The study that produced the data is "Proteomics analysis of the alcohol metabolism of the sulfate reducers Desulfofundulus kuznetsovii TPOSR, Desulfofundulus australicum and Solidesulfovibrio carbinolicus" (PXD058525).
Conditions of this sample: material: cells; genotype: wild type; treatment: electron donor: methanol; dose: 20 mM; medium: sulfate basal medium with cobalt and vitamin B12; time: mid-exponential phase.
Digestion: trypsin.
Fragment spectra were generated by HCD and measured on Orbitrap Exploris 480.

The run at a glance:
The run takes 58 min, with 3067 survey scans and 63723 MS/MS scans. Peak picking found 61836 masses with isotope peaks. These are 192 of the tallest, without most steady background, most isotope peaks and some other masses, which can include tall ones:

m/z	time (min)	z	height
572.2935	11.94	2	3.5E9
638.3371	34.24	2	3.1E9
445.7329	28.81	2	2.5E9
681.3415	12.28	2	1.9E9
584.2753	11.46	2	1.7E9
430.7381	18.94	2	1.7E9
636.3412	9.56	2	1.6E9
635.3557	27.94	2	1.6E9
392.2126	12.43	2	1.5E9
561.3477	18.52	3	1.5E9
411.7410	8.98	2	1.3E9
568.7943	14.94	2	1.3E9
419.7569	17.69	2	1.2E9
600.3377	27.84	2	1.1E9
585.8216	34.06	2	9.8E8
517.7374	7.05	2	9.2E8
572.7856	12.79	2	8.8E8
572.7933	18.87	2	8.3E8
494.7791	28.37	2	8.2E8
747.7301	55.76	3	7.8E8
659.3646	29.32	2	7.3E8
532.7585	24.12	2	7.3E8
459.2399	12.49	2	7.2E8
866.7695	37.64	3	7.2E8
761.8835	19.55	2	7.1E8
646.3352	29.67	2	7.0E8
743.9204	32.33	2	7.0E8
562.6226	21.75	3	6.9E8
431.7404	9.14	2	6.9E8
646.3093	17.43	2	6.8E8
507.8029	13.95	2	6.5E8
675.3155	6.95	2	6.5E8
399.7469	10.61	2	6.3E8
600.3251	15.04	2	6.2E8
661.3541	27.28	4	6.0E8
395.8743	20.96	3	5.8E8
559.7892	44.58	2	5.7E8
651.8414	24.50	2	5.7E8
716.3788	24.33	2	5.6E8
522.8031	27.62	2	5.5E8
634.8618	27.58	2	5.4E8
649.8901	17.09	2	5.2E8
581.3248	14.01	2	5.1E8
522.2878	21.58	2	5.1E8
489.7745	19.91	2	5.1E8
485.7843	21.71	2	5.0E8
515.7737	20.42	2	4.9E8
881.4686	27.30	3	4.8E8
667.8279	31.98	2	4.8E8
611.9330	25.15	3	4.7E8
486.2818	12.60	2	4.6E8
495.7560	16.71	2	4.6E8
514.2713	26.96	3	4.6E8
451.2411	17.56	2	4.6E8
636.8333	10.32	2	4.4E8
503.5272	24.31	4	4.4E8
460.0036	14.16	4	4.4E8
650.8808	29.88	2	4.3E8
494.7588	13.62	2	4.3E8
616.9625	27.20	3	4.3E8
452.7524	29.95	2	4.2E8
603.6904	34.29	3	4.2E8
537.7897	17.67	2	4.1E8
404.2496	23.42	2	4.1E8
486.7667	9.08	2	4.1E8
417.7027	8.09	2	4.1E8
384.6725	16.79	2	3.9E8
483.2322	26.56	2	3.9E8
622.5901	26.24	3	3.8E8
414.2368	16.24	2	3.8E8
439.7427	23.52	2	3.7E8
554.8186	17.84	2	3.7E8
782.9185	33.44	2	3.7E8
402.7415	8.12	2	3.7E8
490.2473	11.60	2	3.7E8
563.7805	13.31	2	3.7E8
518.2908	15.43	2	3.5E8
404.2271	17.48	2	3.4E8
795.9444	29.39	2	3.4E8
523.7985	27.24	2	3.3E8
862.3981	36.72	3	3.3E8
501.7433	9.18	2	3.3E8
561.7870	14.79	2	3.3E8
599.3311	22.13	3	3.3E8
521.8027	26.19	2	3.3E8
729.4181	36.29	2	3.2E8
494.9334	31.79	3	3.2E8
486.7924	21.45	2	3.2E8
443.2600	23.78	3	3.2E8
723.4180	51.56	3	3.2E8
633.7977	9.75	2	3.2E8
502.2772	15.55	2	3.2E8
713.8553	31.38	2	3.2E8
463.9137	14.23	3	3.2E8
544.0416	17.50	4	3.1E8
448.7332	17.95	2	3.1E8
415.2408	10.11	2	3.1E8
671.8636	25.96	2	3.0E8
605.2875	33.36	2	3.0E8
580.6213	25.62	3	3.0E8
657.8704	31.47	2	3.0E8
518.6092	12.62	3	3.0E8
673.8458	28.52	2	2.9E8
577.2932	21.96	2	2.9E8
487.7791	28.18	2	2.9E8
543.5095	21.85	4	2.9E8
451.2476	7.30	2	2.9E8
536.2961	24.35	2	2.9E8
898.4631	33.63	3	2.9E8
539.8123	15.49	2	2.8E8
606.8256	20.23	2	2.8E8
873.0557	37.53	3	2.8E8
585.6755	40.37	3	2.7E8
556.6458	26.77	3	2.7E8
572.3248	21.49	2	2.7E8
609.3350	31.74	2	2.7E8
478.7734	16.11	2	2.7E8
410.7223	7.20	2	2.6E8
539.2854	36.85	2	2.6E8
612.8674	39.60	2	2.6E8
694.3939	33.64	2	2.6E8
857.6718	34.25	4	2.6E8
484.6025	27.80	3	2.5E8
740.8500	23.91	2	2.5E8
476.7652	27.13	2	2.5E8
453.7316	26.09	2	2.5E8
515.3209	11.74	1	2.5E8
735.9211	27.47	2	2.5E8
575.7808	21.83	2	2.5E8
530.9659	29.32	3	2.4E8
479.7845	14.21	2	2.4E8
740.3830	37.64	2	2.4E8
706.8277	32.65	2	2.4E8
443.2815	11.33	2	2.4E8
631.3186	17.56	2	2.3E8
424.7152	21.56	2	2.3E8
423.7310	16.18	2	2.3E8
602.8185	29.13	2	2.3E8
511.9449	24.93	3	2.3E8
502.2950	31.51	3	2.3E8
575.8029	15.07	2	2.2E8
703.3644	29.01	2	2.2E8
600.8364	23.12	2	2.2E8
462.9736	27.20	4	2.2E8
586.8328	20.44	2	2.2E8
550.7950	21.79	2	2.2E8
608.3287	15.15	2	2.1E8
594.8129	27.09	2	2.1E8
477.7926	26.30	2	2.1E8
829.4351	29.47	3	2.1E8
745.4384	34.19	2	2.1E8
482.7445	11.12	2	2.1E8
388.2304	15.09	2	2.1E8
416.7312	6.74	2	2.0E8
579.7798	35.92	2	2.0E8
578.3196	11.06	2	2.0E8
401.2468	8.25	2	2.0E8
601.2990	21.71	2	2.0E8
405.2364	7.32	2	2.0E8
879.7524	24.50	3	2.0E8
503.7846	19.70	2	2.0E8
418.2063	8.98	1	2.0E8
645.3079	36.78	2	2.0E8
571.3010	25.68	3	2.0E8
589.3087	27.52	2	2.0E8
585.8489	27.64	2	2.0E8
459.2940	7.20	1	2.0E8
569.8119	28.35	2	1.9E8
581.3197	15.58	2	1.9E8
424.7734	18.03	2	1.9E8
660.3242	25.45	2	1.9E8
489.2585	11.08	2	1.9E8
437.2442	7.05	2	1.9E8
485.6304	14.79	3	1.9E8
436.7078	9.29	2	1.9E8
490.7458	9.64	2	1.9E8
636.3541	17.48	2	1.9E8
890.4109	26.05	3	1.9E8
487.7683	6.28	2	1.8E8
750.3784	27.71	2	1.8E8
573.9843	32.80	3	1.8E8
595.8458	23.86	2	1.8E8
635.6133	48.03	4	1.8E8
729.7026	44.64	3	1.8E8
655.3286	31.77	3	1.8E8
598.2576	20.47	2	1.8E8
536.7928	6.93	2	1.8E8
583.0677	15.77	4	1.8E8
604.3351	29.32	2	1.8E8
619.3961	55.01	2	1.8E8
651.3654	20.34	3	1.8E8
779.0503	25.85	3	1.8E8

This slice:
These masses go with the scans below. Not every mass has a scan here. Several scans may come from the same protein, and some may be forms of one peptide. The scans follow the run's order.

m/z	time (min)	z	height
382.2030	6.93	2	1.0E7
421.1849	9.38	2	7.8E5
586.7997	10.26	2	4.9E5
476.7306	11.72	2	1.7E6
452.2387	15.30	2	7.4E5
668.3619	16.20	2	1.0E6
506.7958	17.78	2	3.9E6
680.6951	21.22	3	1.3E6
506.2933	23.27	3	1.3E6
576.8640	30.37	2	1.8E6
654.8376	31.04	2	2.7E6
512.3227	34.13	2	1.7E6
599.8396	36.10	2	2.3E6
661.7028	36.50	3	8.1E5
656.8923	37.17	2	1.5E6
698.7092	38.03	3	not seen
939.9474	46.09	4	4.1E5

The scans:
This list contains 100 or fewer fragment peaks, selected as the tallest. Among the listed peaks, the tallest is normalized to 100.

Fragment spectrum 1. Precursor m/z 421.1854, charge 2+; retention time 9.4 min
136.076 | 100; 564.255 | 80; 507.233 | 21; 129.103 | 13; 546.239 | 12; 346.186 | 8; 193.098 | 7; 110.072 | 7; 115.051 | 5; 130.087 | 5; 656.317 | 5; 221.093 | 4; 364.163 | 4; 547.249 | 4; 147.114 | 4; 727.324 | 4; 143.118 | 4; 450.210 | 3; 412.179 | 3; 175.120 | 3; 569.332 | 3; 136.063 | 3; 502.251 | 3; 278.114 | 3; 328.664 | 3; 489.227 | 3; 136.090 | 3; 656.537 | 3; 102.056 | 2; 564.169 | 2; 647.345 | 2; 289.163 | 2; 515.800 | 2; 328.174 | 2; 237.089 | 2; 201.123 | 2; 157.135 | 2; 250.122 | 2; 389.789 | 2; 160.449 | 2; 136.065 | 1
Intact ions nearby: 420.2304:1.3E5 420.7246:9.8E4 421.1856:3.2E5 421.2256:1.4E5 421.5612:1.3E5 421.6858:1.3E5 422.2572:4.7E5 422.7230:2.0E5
Assignment: none found

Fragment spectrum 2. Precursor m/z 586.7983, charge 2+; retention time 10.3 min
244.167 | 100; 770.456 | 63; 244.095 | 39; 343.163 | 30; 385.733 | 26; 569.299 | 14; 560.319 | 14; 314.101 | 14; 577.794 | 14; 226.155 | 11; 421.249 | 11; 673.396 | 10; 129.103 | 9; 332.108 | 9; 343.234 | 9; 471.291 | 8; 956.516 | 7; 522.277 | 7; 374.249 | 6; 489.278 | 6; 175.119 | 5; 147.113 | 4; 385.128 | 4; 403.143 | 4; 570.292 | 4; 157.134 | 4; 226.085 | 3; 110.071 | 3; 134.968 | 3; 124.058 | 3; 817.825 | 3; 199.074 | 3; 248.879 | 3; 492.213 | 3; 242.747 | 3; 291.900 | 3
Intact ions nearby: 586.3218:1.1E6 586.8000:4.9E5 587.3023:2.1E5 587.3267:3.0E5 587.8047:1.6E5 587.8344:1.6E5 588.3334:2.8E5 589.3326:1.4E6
Assignment: ESDAPLADKAR
Certainty: 0.90
What each peak is: y_7 (770.456); y_7^2 (385.733); y_5 (560.319); b_3-H2O (314.101); parent-H2O^2 (577.794); y_8^2 (421.249); y_6 (673.396); b_3 (332.108); y_9 (956.516); y_10^2 (522.277); y_3 (374.249); y_4 (489.278); y_1 (175.119); b_4-H2O (385.128); b_4 (403.143); b_2-H2O (199.074)

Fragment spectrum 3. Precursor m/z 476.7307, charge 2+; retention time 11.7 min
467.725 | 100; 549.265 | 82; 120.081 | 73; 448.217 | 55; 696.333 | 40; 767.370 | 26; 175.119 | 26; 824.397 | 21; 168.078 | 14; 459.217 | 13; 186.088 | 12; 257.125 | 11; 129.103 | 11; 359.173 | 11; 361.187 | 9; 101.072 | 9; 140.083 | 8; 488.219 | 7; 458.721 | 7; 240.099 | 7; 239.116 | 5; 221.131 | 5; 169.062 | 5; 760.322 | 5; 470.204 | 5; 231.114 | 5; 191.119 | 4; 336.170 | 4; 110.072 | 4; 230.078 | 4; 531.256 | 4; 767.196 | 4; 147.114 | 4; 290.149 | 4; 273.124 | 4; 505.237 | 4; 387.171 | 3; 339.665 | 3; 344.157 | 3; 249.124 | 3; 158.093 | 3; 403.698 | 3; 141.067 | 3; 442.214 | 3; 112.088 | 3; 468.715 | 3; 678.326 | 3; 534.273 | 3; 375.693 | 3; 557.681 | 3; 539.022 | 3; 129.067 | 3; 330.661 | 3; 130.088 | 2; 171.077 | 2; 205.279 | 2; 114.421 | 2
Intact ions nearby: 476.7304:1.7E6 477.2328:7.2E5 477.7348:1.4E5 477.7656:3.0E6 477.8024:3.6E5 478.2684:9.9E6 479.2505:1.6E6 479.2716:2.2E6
Assignment: QGAFTSADR
Certainty: 0.99
What each peak is: parent-H2O^2 (467.725); y_5 (549.265); Imm-F (120.081); y_4 (448.217); y_6 (696.333); y_7 (767.370); y_1 (175.119); y_8 (824.397); b_2-H2O (168.078); b_2 (186.088); b_3 (257.125); y_3 (361.187); a_1 (101.072); b_5-NH3 (488.219); b_3-NH3 (240.099); b_3-H2O (239.116); internal FT-CO (221.131); b_2-NH3 (169.062); b_8-H2O (760.322); internal FT-H2O (231.114); y_5-H2O (531.256); y_2 (290.149); y_2-NH3 (273.124); b_4-NH3 (387.171); y_6-H2O^2 (339.665); y_3-NH3 (344.157); internal FT (249.124); a_2 (158.093); y_8-H2O^2 (403.698); Imm-R-NH3 (112.088); y_6-H2O (678.326); internal GA (129.067)

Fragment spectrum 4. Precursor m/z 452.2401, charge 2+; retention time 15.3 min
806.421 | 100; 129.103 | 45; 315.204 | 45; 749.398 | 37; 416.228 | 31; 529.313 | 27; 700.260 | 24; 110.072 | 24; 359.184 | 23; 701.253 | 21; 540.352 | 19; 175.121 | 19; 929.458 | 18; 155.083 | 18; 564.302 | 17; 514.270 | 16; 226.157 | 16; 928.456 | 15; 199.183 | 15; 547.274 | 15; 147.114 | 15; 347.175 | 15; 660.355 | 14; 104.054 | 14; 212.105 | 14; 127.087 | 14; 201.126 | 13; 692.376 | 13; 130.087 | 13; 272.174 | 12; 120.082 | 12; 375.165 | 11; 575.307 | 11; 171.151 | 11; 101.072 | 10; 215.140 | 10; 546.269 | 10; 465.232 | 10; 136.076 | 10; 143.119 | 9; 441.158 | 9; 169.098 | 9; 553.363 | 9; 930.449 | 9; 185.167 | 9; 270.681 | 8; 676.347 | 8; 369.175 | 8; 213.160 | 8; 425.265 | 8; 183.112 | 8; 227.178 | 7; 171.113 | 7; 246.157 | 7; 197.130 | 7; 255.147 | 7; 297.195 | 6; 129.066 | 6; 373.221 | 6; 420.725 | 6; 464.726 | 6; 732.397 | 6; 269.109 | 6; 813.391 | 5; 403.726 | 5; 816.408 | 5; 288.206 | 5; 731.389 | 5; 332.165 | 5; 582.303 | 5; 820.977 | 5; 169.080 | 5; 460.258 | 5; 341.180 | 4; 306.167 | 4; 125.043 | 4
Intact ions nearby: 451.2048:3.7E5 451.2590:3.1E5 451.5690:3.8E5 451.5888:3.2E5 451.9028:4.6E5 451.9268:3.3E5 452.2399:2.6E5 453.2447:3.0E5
Assignment: PGGYLGSPR
Certainty: 0.99
What each peak is: y_8 (806.421); y_7 (749.398); y_4 (416.228); y_5 (529.313); y_1 (175.121); b_2 (155.083); a_4 (347.175); b_3 (212.105); a_2 (127.087); y_6 (692.376); y_2 (272.174); b_4 (375.165); Imm-Y (136.076); y_2-NH3 (255.147); y_7-H2O (731.389)

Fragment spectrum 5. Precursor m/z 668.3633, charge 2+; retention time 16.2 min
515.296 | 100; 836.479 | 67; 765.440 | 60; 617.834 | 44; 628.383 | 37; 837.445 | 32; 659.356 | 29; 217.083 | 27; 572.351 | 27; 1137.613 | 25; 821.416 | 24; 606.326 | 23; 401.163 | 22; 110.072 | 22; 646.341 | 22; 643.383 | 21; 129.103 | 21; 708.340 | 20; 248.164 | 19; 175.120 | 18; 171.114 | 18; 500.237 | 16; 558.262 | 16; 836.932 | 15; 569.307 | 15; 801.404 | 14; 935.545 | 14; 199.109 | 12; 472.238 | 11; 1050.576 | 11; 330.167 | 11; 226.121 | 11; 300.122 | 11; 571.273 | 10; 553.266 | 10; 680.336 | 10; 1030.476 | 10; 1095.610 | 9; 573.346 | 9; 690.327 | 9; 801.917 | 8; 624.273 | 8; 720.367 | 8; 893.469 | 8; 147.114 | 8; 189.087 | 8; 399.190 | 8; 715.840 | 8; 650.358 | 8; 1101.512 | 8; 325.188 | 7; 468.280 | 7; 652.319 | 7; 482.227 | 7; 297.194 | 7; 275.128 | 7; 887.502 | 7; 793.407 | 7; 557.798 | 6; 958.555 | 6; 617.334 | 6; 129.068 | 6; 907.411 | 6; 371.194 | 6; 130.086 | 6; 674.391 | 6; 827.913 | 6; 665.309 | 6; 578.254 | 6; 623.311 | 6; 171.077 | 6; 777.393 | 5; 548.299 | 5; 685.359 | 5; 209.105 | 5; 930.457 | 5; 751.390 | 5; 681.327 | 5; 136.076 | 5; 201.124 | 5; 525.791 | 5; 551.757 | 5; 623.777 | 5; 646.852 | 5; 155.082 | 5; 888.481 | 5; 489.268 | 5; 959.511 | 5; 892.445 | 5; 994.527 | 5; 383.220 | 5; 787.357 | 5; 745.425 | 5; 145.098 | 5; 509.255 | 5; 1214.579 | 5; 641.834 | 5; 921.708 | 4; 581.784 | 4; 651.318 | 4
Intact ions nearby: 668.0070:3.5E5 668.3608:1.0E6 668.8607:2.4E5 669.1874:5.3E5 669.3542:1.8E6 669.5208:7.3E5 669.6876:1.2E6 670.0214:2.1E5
Assignment: TPSDVAHIPTAAR
Certainty: 0.90
What each peak is: y_5 (515.296); y_8 (836.479); y_7 (765.440); y_12^2 (617.834); y_6 (628.383); parent-H2O^2 (659.356); y_11 (1137.613); b_8 (821.416); b_4 (401.163); Imm-H (110.072); b_7 (708.340); y_1 (175.120); a_2 (171.114); b_5 (500.237); y_11^2 (569.307); y_9 (935.545); b_2 (199.109); y_10 (1050.576); internal PSD (300.122); b_6 (571.273); b_6-H2O (553.266); a_7 (680.336); b_7-H2O (690.327); internal PSDV (399.190); y_9^2 (468.280); b_5-H2O (482.227); internal AH (209.105); y_10^2 (525.791); y_7^2 (383.220)
Probable second peptide in the scan: TDIATMHHHAMIAPGAVTK [z=3] - y_1 (147.114); b_2 (217.083); y_2 (248.164); b_3 (330.167); y_7 (643.383); y_9 (887.502); b_8 (907.411); y_11 (1095.610)

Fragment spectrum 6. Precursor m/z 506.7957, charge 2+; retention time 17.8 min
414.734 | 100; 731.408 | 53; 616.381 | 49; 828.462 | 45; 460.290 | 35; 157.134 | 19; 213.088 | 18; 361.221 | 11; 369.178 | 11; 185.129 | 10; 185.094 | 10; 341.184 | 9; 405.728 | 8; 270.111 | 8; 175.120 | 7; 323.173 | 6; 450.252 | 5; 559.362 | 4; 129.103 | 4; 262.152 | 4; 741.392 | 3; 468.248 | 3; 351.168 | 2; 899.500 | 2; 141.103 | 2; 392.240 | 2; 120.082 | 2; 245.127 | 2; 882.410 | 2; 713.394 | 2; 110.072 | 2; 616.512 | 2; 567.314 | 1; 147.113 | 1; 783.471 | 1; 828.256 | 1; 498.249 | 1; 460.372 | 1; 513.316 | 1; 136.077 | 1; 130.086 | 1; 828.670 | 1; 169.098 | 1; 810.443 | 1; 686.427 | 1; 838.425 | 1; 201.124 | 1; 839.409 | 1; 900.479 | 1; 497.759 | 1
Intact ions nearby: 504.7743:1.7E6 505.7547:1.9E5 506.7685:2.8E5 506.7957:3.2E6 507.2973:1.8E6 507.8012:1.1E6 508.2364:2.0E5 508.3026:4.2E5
Assignment: LAPDGVVVSR
Certainty: 0.99
What each peak is: y_8^2 (414.734); y_7 (731.408); y_6 (616.381); y_8 (828.462); y_4 (460.290); a_2 (157.134); internal PD (213.088); y_3 (361.221); internal PDGV (369.178); b_2 (185.129); internal PD-CO (185.094); y_8-H2O^2 (405.728); internal PDG (270.111); y_1 (175.120); y_9^2 (450.252); y_5 (559.362); y_2 (262.152); internal PDGVV (468.248); y_9 (899.500); internal AP-CO (141.103); y_2-NH3 (245.127); y_7-H2O (713.394); internal PDGVVV (567.314); internal AP (169.098); y_8-H2O (810.443)

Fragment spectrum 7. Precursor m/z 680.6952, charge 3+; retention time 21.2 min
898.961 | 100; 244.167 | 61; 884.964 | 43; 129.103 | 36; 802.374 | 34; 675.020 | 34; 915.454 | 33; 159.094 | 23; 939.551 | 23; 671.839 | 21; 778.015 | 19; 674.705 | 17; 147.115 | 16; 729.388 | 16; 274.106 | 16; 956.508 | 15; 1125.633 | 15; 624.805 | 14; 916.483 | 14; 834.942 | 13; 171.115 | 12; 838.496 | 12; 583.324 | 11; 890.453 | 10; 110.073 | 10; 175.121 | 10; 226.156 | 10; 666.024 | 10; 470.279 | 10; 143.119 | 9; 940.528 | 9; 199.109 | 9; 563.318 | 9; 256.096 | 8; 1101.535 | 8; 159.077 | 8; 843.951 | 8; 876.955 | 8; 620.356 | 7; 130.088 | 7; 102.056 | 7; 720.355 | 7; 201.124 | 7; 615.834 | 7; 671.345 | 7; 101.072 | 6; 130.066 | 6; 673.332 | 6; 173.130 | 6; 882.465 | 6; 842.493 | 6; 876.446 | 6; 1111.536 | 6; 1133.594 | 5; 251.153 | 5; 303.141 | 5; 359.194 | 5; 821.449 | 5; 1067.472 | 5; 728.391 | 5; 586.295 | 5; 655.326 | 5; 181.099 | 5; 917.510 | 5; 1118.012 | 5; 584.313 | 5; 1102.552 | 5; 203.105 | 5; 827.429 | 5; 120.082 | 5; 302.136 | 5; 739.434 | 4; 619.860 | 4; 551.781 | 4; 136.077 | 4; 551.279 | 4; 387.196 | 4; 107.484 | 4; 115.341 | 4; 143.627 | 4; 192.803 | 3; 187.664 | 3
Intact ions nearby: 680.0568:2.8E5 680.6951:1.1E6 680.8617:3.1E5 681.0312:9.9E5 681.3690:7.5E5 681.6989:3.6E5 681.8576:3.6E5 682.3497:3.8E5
Assignment: RTEAGASELWTVRPGGQPK
Certainty: 0.99
What each peak is: b_17^2 (898.961); y_2 (244.167); y_1-H2O (129.103); b_8 (802.374); parent-NH3^3 (675.020); b_9 (915.454); Imm-W (159.094); y_9 (939.551); parent-H2O^3 (674.705); y_1 (147.115); b_13^2 (729.388); y_10 (1125.633); b_16^2 (834.942); y_8 (838.496); y_6 (583.324); b_17-NH3^2 (890.453); y_2-H2O (226.156); y_9^2 (470.279); y_10^2 (563.318); b_10 (1101.535); internal AS (159.077); y_1-NH3 (130.088); Imm-E (102.056); internal TV (201.124); Imm-Q (101.072); b_7 (673.332); internal TV-CO (173.130); y_8-NH3 (821.449); b_6 (586.295); b_7-H2O (655.326); y_16^2 (827.429); internal TEA (302.136); y_7 (739.434); y_11^2 (619.860); b_10^2+i (551.781); b_10^2 (551.279); b_3 (387.196)

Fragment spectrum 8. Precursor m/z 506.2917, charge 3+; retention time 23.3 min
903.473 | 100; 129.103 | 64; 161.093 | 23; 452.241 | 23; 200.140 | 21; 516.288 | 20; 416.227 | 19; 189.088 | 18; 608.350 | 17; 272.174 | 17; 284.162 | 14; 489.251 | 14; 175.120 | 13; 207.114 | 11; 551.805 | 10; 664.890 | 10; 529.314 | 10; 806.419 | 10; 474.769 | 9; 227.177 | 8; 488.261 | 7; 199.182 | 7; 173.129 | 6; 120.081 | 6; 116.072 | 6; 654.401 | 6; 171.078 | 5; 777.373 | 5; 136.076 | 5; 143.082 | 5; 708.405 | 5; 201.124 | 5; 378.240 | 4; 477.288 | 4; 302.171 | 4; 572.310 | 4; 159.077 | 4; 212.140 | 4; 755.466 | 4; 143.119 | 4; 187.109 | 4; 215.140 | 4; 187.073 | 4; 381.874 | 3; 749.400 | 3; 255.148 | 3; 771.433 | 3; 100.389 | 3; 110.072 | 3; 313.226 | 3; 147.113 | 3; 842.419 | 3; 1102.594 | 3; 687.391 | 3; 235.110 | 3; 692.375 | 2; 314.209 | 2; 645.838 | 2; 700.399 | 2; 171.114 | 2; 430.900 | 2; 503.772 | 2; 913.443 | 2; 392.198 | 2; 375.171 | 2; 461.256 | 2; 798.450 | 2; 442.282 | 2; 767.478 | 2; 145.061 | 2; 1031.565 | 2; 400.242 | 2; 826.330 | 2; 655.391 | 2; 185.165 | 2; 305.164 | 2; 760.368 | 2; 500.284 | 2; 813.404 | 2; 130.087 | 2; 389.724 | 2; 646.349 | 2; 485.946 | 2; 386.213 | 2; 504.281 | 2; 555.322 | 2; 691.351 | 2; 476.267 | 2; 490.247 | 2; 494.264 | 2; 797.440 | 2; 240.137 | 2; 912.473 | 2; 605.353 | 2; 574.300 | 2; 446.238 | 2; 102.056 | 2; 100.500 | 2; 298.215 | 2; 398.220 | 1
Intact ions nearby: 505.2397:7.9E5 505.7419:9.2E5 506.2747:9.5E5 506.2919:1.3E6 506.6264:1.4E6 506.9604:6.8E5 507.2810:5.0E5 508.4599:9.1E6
Relative to scan 4, this peptide measures about 613.39 Da heavier. Recurring here: scan 4's y_1, y_2, y_4, y_5, y_6, y_7 and y_8.
Assignment: TSLLAKPGGYLGSPR
Certainty: 0.99
What each peak is: y_9 (903.473); a_2 (161.093); y_9^2 (452.241); internal AK (200.140); y_10^2 (516.288); y_4 (416.227); b_2 (189.088); y_12^2 (608.350); y_2 (272.174); b_3-H2O (284.162); y_1 (175.120); y_11^2 (551.805); y_13^2 (664.890); y_5 (529.314); y_8 (806.419); internal LL (227.177); internal LL-CO (199.182); internal SL-CO (173.129); b_2-H2O (171.078); Imm-Y (136.076); y_14^2 (708.405); internal SL (201.124); b_3 (302.171); internal LG-CO (143.119); y_7 (749.400); y_2-NH3 (255.148); internal LAK (313.226); y_11 (1102.594); y_6 (692.375); internal SLL (314.209); internal LG (171.114); internal PGGY (375.171); internal GS (145.061); y_10 (1031.565); parent-H2O^3 (500.284); internal LLA (298.215); y_4-H2O (398.220)

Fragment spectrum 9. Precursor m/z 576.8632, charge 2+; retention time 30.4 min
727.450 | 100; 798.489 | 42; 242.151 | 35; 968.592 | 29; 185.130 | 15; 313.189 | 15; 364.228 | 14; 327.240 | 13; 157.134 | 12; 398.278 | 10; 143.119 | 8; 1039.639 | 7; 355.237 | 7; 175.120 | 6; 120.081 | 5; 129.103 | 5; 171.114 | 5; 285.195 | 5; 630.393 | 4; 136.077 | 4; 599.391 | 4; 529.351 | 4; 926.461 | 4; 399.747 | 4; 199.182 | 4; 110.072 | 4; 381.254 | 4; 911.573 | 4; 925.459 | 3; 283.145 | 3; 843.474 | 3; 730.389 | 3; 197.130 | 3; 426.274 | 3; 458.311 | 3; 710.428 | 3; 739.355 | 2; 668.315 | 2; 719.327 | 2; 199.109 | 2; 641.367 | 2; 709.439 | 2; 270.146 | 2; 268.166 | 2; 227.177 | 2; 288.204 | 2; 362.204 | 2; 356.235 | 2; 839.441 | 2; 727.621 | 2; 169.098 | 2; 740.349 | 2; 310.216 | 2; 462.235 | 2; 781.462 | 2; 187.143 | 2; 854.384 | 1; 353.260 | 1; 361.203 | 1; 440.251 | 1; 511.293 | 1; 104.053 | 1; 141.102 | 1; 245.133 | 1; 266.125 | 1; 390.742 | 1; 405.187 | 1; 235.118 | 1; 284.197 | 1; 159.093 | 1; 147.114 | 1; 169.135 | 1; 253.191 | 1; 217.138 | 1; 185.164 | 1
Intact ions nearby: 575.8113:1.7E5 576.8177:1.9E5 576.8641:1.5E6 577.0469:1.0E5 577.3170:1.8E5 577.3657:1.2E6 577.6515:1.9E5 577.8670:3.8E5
Assignment: LAGLAPTAGLLR
Certainty: 0.99
What each peak is: y_7 (727.450); y_8 (798.489); b_3 (242.151); y_10 (968.592); b_2 (185.130); internal AGLA (313.189); y_7^2 (364.228); a_4 (327.240); a_2 (157.134); a_5 (398.278); internal GL-CO (143.119); y_11 (1039.639); b_4 (355.237); y_1 (175.120); internal GL (171.114); y_6 (630.393); y_5 (529.351); y_8^2 (399.747); internal LL-CO (199.182); y_9 (911.573); b_5 (426.274); y_4 (458.311); y_7-NH3 (710.428); internal PT (199.109); y_7-H2O (709.439); internal APT (270.146); internal LL (227.177); y_2 (288.204); internal AP (169.098); y_8-NH3 (781.462); internal PTAGL (440.251); internal AP-CO (141.102); y_8-H2O^2 (390.742); internal GLL (284.197)

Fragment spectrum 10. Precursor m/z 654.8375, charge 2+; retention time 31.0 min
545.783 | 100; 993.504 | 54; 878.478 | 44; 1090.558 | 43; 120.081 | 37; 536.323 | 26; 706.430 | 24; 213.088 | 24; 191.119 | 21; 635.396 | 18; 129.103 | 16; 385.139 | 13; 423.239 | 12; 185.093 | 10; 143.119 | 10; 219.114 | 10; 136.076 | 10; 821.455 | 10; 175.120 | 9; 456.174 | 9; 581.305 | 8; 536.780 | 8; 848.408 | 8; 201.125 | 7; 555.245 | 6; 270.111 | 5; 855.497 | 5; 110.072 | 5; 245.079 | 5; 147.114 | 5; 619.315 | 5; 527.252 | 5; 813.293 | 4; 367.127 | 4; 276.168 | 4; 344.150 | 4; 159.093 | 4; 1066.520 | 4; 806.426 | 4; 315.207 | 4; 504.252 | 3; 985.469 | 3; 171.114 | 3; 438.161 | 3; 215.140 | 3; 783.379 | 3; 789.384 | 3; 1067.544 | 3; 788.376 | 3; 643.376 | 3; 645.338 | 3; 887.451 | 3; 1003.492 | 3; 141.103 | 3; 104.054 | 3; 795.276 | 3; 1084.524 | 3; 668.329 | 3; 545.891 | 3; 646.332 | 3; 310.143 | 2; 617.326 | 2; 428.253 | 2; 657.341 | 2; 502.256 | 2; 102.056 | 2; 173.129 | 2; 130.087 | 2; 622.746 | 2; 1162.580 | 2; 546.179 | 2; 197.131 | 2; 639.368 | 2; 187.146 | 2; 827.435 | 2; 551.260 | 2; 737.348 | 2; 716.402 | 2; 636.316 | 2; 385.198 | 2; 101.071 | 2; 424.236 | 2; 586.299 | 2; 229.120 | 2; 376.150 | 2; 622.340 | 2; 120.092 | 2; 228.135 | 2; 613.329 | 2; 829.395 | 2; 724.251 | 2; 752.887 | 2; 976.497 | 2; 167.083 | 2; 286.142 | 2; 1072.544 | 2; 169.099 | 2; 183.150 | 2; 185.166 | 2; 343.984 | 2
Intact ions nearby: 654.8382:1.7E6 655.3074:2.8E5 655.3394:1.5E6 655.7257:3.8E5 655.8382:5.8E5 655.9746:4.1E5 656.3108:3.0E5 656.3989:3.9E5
Assignment: FAPDGDAVLFTR
Certainty: 0.99
What each peak is: y_10^2 (545.783); y_9 (993.504); y_8 (878.478); y_10 (1090.558); Imm-F (120.081); y_4 (536.323); y_6 (706.430); internal PD (213.088); a_2 (191.119); y_5 (635.396); internal PDGD (385.139); y_3 (423.239); internal PD-CO (185.093); internal AV-CO (143.119); b_2 (219.114); y_7 (821.455); y_1 (175.120); internal PDGDA (456.174); y_11^2 (581.305); y_10-H2O^2 (536.780); internal PDGDAV (555.245); internal PDG (270.111); y_2 (276.168); internal AV (171.114); internal AP-CO (141.103); internal DAV (286.142); y_10-H2O (1072.544); internal AP (169.099)

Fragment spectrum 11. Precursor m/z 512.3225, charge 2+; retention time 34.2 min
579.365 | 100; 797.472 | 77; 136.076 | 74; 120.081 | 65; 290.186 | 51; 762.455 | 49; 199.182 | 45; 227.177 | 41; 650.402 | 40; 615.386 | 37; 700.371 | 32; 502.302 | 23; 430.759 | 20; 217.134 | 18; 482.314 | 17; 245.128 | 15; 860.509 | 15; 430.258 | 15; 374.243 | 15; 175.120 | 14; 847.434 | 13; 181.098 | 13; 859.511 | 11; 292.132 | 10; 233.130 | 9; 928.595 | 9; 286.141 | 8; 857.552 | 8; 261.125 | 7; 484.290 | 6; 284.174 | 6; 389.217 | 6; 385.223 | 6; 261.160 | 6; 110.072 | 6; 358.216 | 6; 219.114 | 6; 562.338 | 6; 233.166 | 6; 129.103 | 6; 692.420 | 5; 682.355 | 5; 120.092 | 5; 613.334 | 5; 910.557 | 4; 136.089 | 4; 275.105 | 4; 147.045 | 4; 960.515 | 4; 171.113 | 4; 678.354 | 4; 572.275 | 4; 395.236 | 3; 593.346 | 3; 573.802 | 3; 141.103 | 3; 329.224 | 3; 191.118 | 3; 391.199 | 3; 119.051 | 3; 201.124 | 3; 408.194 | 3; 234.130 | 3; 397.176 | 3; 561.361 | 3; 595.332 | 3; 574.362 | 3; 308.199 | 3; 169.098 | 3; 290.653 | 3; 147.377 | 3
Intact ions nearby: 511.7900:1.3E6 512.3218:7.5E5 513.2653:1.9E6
Assignment: LLFAPPLPR
Certainty: 0.99
What each peak is: y_5 (579.365); y_7 (797.472); Imm-F (120.081); y_5^2 (290.186); a_2 (199.182); b_2 (227.177); y_6 (650.402); y_4 (482.314); b_3 (374.243); y_1 (175.120); internal LF (261.160); internal FA (219.114); y_5-NH3 (562.338); internal LF-CO (233.166); y_8 (910.557); internal AP-CO (141.103); internal FA-CO (191.118); internal PPL (308.199); internal AP (169.098)
Probable second peptide in the scan: YQVADLFSEVTHK [z=3] - y_2 (284.174); b_2 (292.132); y_3 (385.223); b_3 (391.199); y_4 (484.290); y_5 (613.334); y_6 (700.371); y_7 (847.434); y_8 (960.515)

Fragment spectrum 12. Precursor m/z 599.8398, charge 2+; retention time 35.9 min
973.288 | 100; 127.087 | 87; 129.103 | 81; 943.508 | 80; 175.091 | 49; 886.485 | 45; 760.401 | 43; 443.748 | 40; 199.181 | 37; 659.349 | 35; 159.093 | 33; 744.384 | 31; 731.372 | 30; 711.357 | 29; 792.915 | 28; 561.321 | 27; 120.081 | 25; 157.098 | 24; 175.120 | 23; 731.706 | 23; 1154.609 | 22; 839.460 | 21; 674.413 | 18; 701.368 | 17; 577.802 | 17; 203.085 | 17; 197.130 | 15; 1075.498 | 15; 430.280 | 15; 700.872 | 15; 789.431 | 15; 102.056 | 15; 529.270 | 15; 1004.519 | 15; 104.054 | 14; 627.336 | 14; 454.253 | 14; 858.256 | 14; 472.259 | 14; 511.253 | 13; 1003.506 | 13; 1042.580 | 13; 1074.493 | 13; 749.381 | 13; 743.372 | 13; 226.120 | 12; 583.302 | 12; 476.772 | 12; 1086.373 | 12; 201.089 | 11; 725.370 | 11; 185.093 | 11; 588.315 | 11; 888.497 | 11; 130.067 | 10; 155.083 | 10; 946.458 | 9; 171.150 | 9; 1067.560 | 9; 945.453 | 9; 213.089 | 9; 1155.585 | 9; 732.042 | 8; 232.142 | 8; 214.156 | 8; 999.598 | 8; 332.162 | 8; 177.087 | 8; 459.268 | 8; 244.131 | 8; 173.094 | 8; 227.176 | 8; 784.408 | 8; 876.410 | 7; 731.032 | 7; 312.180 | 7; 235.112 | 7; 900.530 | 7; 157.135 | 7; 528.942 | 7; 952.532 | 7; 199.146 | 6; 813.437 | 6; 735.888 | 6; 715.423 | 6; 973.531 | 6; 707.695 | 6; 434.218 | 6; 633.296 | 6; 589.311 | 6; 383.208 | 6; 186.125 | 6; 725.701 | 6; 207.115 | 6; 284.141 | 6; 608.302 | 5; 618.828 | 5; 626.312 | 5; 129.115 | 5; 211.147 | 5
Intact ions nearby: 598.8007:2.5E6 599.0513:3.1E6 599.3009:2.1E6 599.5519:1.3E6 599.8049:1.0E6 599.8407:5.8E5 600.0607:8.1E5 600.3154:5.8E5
Assignment: GVVGPDLMAALR
Certainty: 0.99
What each peak is: a_2 (129.103); y_9 (943.508); y_8 (886.485); y_8^2 (443.748); y_5 (561.321); b_2 (157.098); y_1 (175.120); y_6 (674.413); y_4 (430.280); y_7 (789.431); Imm-M (104.054); y_9^2 (472.259); y_10 (1042.580); Imm-R (129.115)
Probable second peptide in the scan: AMAETLRGDMAELDKTAENIGR [z=4] - b_2 (203.085); y_2 (232.142); y_4 (459.268); y_5 (588.315); y_6 (659.349); y_7 (760.401); y_8 (888.497); b_9 (945.453)

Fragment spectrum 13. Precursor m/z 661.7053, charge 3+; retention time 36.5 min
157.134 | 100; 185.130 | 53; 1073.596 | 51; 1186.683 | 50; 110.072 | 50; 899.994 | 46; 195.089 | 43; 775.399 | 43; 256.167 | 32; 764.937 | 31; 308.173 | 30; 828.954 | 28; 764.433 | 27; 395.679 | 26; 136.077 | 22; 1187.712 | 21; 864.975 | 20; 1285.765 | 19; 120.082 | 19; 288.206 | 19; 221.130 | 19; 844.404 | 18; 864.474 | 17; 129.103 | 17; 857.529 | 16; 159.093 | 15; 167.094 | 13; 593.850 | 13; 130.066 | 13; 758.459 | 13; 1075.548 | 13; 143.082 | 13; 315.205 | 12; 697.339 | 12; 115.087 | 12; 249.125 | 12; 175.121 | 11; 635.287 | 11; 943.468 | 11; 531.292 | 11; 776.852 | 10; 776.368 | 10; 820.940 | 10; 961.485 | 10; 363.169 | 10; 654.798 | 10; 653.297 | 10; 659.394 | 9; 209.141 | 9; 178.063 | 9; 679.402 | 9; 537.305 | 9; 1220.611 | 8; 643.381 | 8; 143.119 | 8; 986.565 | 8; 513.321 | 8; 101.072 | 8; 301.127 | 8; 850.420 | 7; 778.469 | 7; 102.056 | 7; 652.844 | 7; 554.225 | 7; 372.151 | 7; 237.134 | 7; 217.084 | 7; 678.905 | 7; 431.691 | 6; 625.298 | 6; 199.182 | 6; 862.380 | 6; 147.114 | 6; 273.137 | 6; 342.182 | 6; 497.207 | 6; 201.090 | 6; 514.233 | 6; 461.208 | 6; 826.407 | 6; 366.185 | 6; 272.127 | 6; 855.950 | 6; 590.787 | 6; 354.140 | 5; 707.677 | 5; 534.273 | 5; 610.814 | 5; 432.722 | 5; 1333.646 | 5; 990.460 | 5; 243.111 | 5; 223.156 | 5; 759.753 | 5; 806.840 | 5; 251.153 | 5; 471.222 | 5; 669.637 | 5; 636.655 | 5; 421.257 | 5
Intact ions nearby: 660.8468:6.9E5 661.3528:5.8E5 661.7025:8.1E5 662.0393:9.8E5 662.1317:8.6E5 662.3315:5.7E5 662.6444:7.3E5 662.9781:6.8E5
Assignment: AIAAEGNAVISEVVKNELR
Certainty: 0.99
What each peak is: a_2 (157.134); b_2 (185.130); y_9 (1073.596); y_10 (1186.683); y_17^2 (899.994); b_3 (256.167); y_14^2+i (764.937); y_15^2 (828.954); y_14^2 (764.433); y_16^2+i (864.975); y_11 (1285.765); y_2 (288.206); y_16^2 (864.474); y_7 (857.529); y_10^2 (593.850); y_6 (758.459); internal AA (143.082); internal AA-CO (115.087); y_1 (175.121); y_4 (531.292); y_5 (659.394); y_12^2+i (679.402); y_9^2 (537.305); y_11^2 (643.381); y_8 (986.565); Imm-E (102.056); internal SE (217.084); y_12^2 (678.905); internal GNAV (342.182); internal AE (201.090); internal AAE (272.127); y_16-NH3^2 (855.950); internal GNA (243.111)
Probable second peptide in the scan: TFNWPTFDPAK [z=2] - y_1 (147.114); b_2 (249.125); y_3 (315.205); b_3 (363.169); y_7 (775.399); y_8 (961.485)

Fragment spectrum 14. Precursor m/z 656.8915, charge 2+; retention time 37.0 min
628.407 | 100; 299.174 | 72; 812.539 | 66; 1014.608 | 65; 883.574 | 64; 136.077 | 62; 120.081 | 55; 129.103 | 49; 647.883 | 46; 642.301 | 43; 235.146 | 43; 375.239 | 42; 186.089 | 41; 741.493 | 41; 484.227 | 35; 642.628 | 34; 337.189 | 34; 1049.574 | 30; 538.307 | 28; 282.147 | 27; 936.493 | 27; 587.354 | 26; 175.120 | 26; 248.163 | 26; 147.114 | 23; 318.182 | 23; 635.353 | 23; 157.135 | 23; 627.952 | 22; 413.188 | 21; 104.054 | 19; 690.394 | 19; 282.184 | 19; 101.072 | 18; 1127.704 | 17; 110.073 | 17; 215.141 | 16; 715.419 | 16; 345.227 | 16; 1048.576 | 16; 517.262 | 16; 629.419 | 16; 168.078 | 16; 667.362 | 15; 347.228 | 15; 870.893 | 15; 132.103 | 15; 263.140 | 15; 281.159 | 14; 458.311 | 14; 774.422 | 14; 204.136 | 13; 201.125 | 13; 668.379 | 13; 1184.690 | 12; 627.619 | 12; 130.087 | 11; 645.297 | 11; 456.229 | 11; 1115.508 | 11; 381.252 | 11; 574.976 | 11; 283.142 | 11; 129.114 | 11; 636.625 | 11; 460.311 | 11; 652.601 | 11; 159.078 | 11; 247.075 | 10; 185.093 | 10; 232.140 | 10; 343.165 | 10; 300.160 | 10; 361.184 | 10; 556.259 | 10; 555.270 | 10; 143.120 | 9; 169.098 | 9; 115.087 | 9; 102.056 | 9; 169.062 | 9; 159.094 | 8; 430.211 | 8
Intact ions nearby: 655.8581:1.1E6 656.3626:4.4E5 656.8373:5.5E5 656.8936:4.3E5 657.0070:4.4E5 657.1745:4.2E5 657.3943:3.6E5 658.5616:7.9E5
Assignment: QGLMAALPALVTK
Certainty: 0.99
What each peak is: y_6 (628.407); b_3 (299.174); y_8 (812.539); y_10 (1014.608); y_9 (883.574); y_1-H2O (129.103); parent-H2O^2 (647.883); b_2 (186.089); y_7 (741.493); b_5-NH3 (484.227); b_3-NH3 (282.147); y_2 (248.163); y_1 (147.114); b_4-NH3 (413.188); Imm-M (104.054); internal ALP (282.184); a_1 (101.072); y_11 (1127.704); b_11-NH3 (1048.576); b_2-H2O (168.078); b_7-H2O (667.362); y_3 (347.228); b_3-H2O (281.159); internal VT (201.125); y_12 (1184.690); y_1-NH3 (130.087); internal PALV (381.252); y_4 (460.311); b_6-NH3 (555.270); internal PA (169.098); b_2-NH3 (169.062); b_4 (430.211)

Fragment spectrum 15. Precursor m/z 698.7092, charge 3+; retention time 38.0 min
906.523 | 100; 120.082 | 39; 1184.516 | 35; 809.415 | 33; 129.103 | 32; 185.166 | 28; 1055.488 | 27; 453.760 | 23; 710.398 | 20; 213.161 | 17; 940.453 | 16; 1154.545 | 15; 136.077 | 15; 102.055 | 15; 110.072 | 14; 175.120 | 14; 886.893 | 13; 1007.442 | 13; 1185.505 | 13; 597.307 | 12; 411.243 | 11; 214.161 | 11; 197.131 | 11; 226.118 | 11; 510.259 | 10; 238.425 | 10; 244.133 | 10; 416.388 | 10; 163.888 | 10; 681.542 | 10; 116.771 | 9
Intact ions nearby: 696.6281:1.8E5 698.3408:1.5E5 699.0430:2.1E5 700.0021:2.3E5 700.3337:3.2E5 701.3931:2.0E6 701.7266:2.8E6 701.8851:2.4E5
Assignment: QALVDAFNETVPVLADHVR
Certainty: 0.90
What each peak is: y_8 (906.523); Imm-F (120.082); internal LV-CO (185.166); y_8^2 (453.760); y_6 (710.398); internal LV (213.161); Imm-E (102.055); Imm-H (110.072); y_1 (175.120); y_5 (597.307); y_3 (411.243); b_5-NH3 (510.259)

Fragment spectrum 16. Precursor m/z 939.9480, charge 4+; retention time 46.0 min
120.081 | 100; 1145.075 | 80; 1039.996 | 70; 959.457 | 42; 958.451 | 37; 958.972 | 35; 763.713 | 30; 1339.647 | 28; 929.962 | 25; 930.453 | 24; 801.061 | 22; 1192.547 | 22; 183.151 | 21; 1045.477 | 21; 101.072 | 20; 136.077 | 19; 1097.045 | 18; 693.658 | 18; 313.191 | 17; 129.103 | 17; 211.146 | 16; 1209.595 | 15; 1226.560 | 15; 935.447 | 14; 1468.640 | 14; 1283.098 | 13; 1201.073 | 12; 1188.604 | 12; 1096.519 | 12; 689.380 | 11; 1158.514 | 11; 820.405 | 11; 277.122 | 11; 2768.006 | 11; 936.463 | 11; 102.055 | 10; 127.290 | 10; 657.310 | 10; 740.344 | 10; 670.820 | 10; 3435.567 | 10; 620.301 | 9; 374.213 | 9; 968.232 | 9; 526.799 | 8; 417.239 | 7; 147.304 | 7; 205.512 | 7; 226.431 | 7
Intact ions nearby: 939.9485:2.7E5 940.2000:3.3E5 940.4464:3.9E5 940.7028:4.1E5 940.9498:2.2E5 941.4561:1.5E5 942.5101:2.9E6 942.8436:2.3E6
Assignment: LAQAGGPYGDDFFEPIYGPDGHILYQDMTHLYR
Certainty: 0.90
What each peak is: Imm-F (120.081); y_19^2 (1145.075); y_17^2 (1039.996); y_16^2 (958.451); y_19^3 (763.713); y_10 (1339.647); y_15^2 (929.962); b_12 (1192.547); internal PI-CO (183.151); b_11 (1045.477); Imm-Q (101.072); Imm-Y (136.077); y_17^3 (693.658); b_3 (313.191); internal PI (211.146); y_20^2 (1209.595); y_9 (1226.560); y_7 (935.447); b_14 (1468.640); y_21^2 (1283.098); y_20-NH3^2 (1201.073); y_18^2 (1096.519); y_5 (689.380); y_6 (820.405); internal FE (277.122); Imm-E (102.055); y_15^3 (620.301)

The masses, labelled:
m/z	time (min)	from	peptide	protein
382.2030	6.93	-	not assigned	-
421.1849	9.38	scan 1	not assigned	-
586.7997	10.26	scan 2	ESDAPLADKAR	D-glycero-beta-D-manno-heptose-7-phosphate kinase (A0A4P6HHA2)
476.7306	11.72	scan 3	QGAFTSADR	Biopolymer transporter Tol (A0A4P6HH35)
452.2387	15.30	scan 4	PGGYLGSPR	Biopolymer transporter Tol (A0A4P6HH35)
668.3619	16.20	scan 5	TPSDVAHIPTAAR	D-glycero-beta-D-manno-heptose-7-phosphate kinase (A0A4P6HHA2)
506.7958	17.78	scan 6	LAPDGVVVSR	Biopolymer transporter Tol (A0A4P6HH35)
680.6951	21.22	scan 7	RTEAGASELWTVRPGGQPK	Biopolymer transporter Tol (A0A4P6HH35)
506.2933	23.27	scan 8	TSLLAKPGGYLGSPR	Biopolymer transporter Tol (A0A4P6HH35)
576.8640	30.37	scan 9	LAGLAPTAGLLR	Phosphatase (A0A4V0YQC7)
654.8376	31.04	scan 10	FAPDGDAVLFTR	Biopolymer transporter Tol (A0A4P6HH35)
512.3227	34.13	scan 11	LLFAPPLPR	Phosphatase (A0A4V0YQC7)
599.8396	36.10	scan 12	GVVGPDLMAALR	D-glycero-beta-D-manno-heptose-7-phosphate kinase (A0A4P6HHA2)
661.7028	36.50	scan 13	AIAAEGNAVISEVVKNELR	Phosphatase (A0A4V0YQC7)
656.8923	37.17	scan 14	QGLMAALPALVTK	D-glycero-beta-D-manno-heptose-7-phosphate kinase (A0A4P6HHA2)
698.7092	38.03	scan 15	QALVDAFNETVPVLADHVR	Phosphatase (A0A4V0YQC7)
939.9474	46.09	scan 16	LAQAGGPYGDDFFEPIYGPDGHILYQDMTHLYR	Biopolymer transporter Tol (A0A4P6HH35)

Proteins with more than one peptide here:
- Scans 2, 5, 12 and 14: 4 peptides of D-glycero-beta-D-manno-heptose-7-phosphate kinase (C3Y92_00080, A0A4P6HHA2, Solidesulfovibrio carbinolicus). These scans cover residues 135-158, 170-181 and 266-278 of its 348 residues.
- Scans 3, 4, 6, 7, 8, 10 and 16: 7 peptides of Biopolymer transporter Tol (C3Y92_03850, A0A4P6HH35, Solidesulfovibrio carbinolicus). These scans cover residues 87-132, 134-176 and 187-195 of its 302 residues.
- Scans 9, 11, 13 and 15: 4 peptides of Phosphatase (C3Y92_00730, A0A4V0YQC7, Solidesulfovibrio carbinolicus). These scans cover residues 36-54, 85-93, 122-133 and 418-436 of its 681 residues.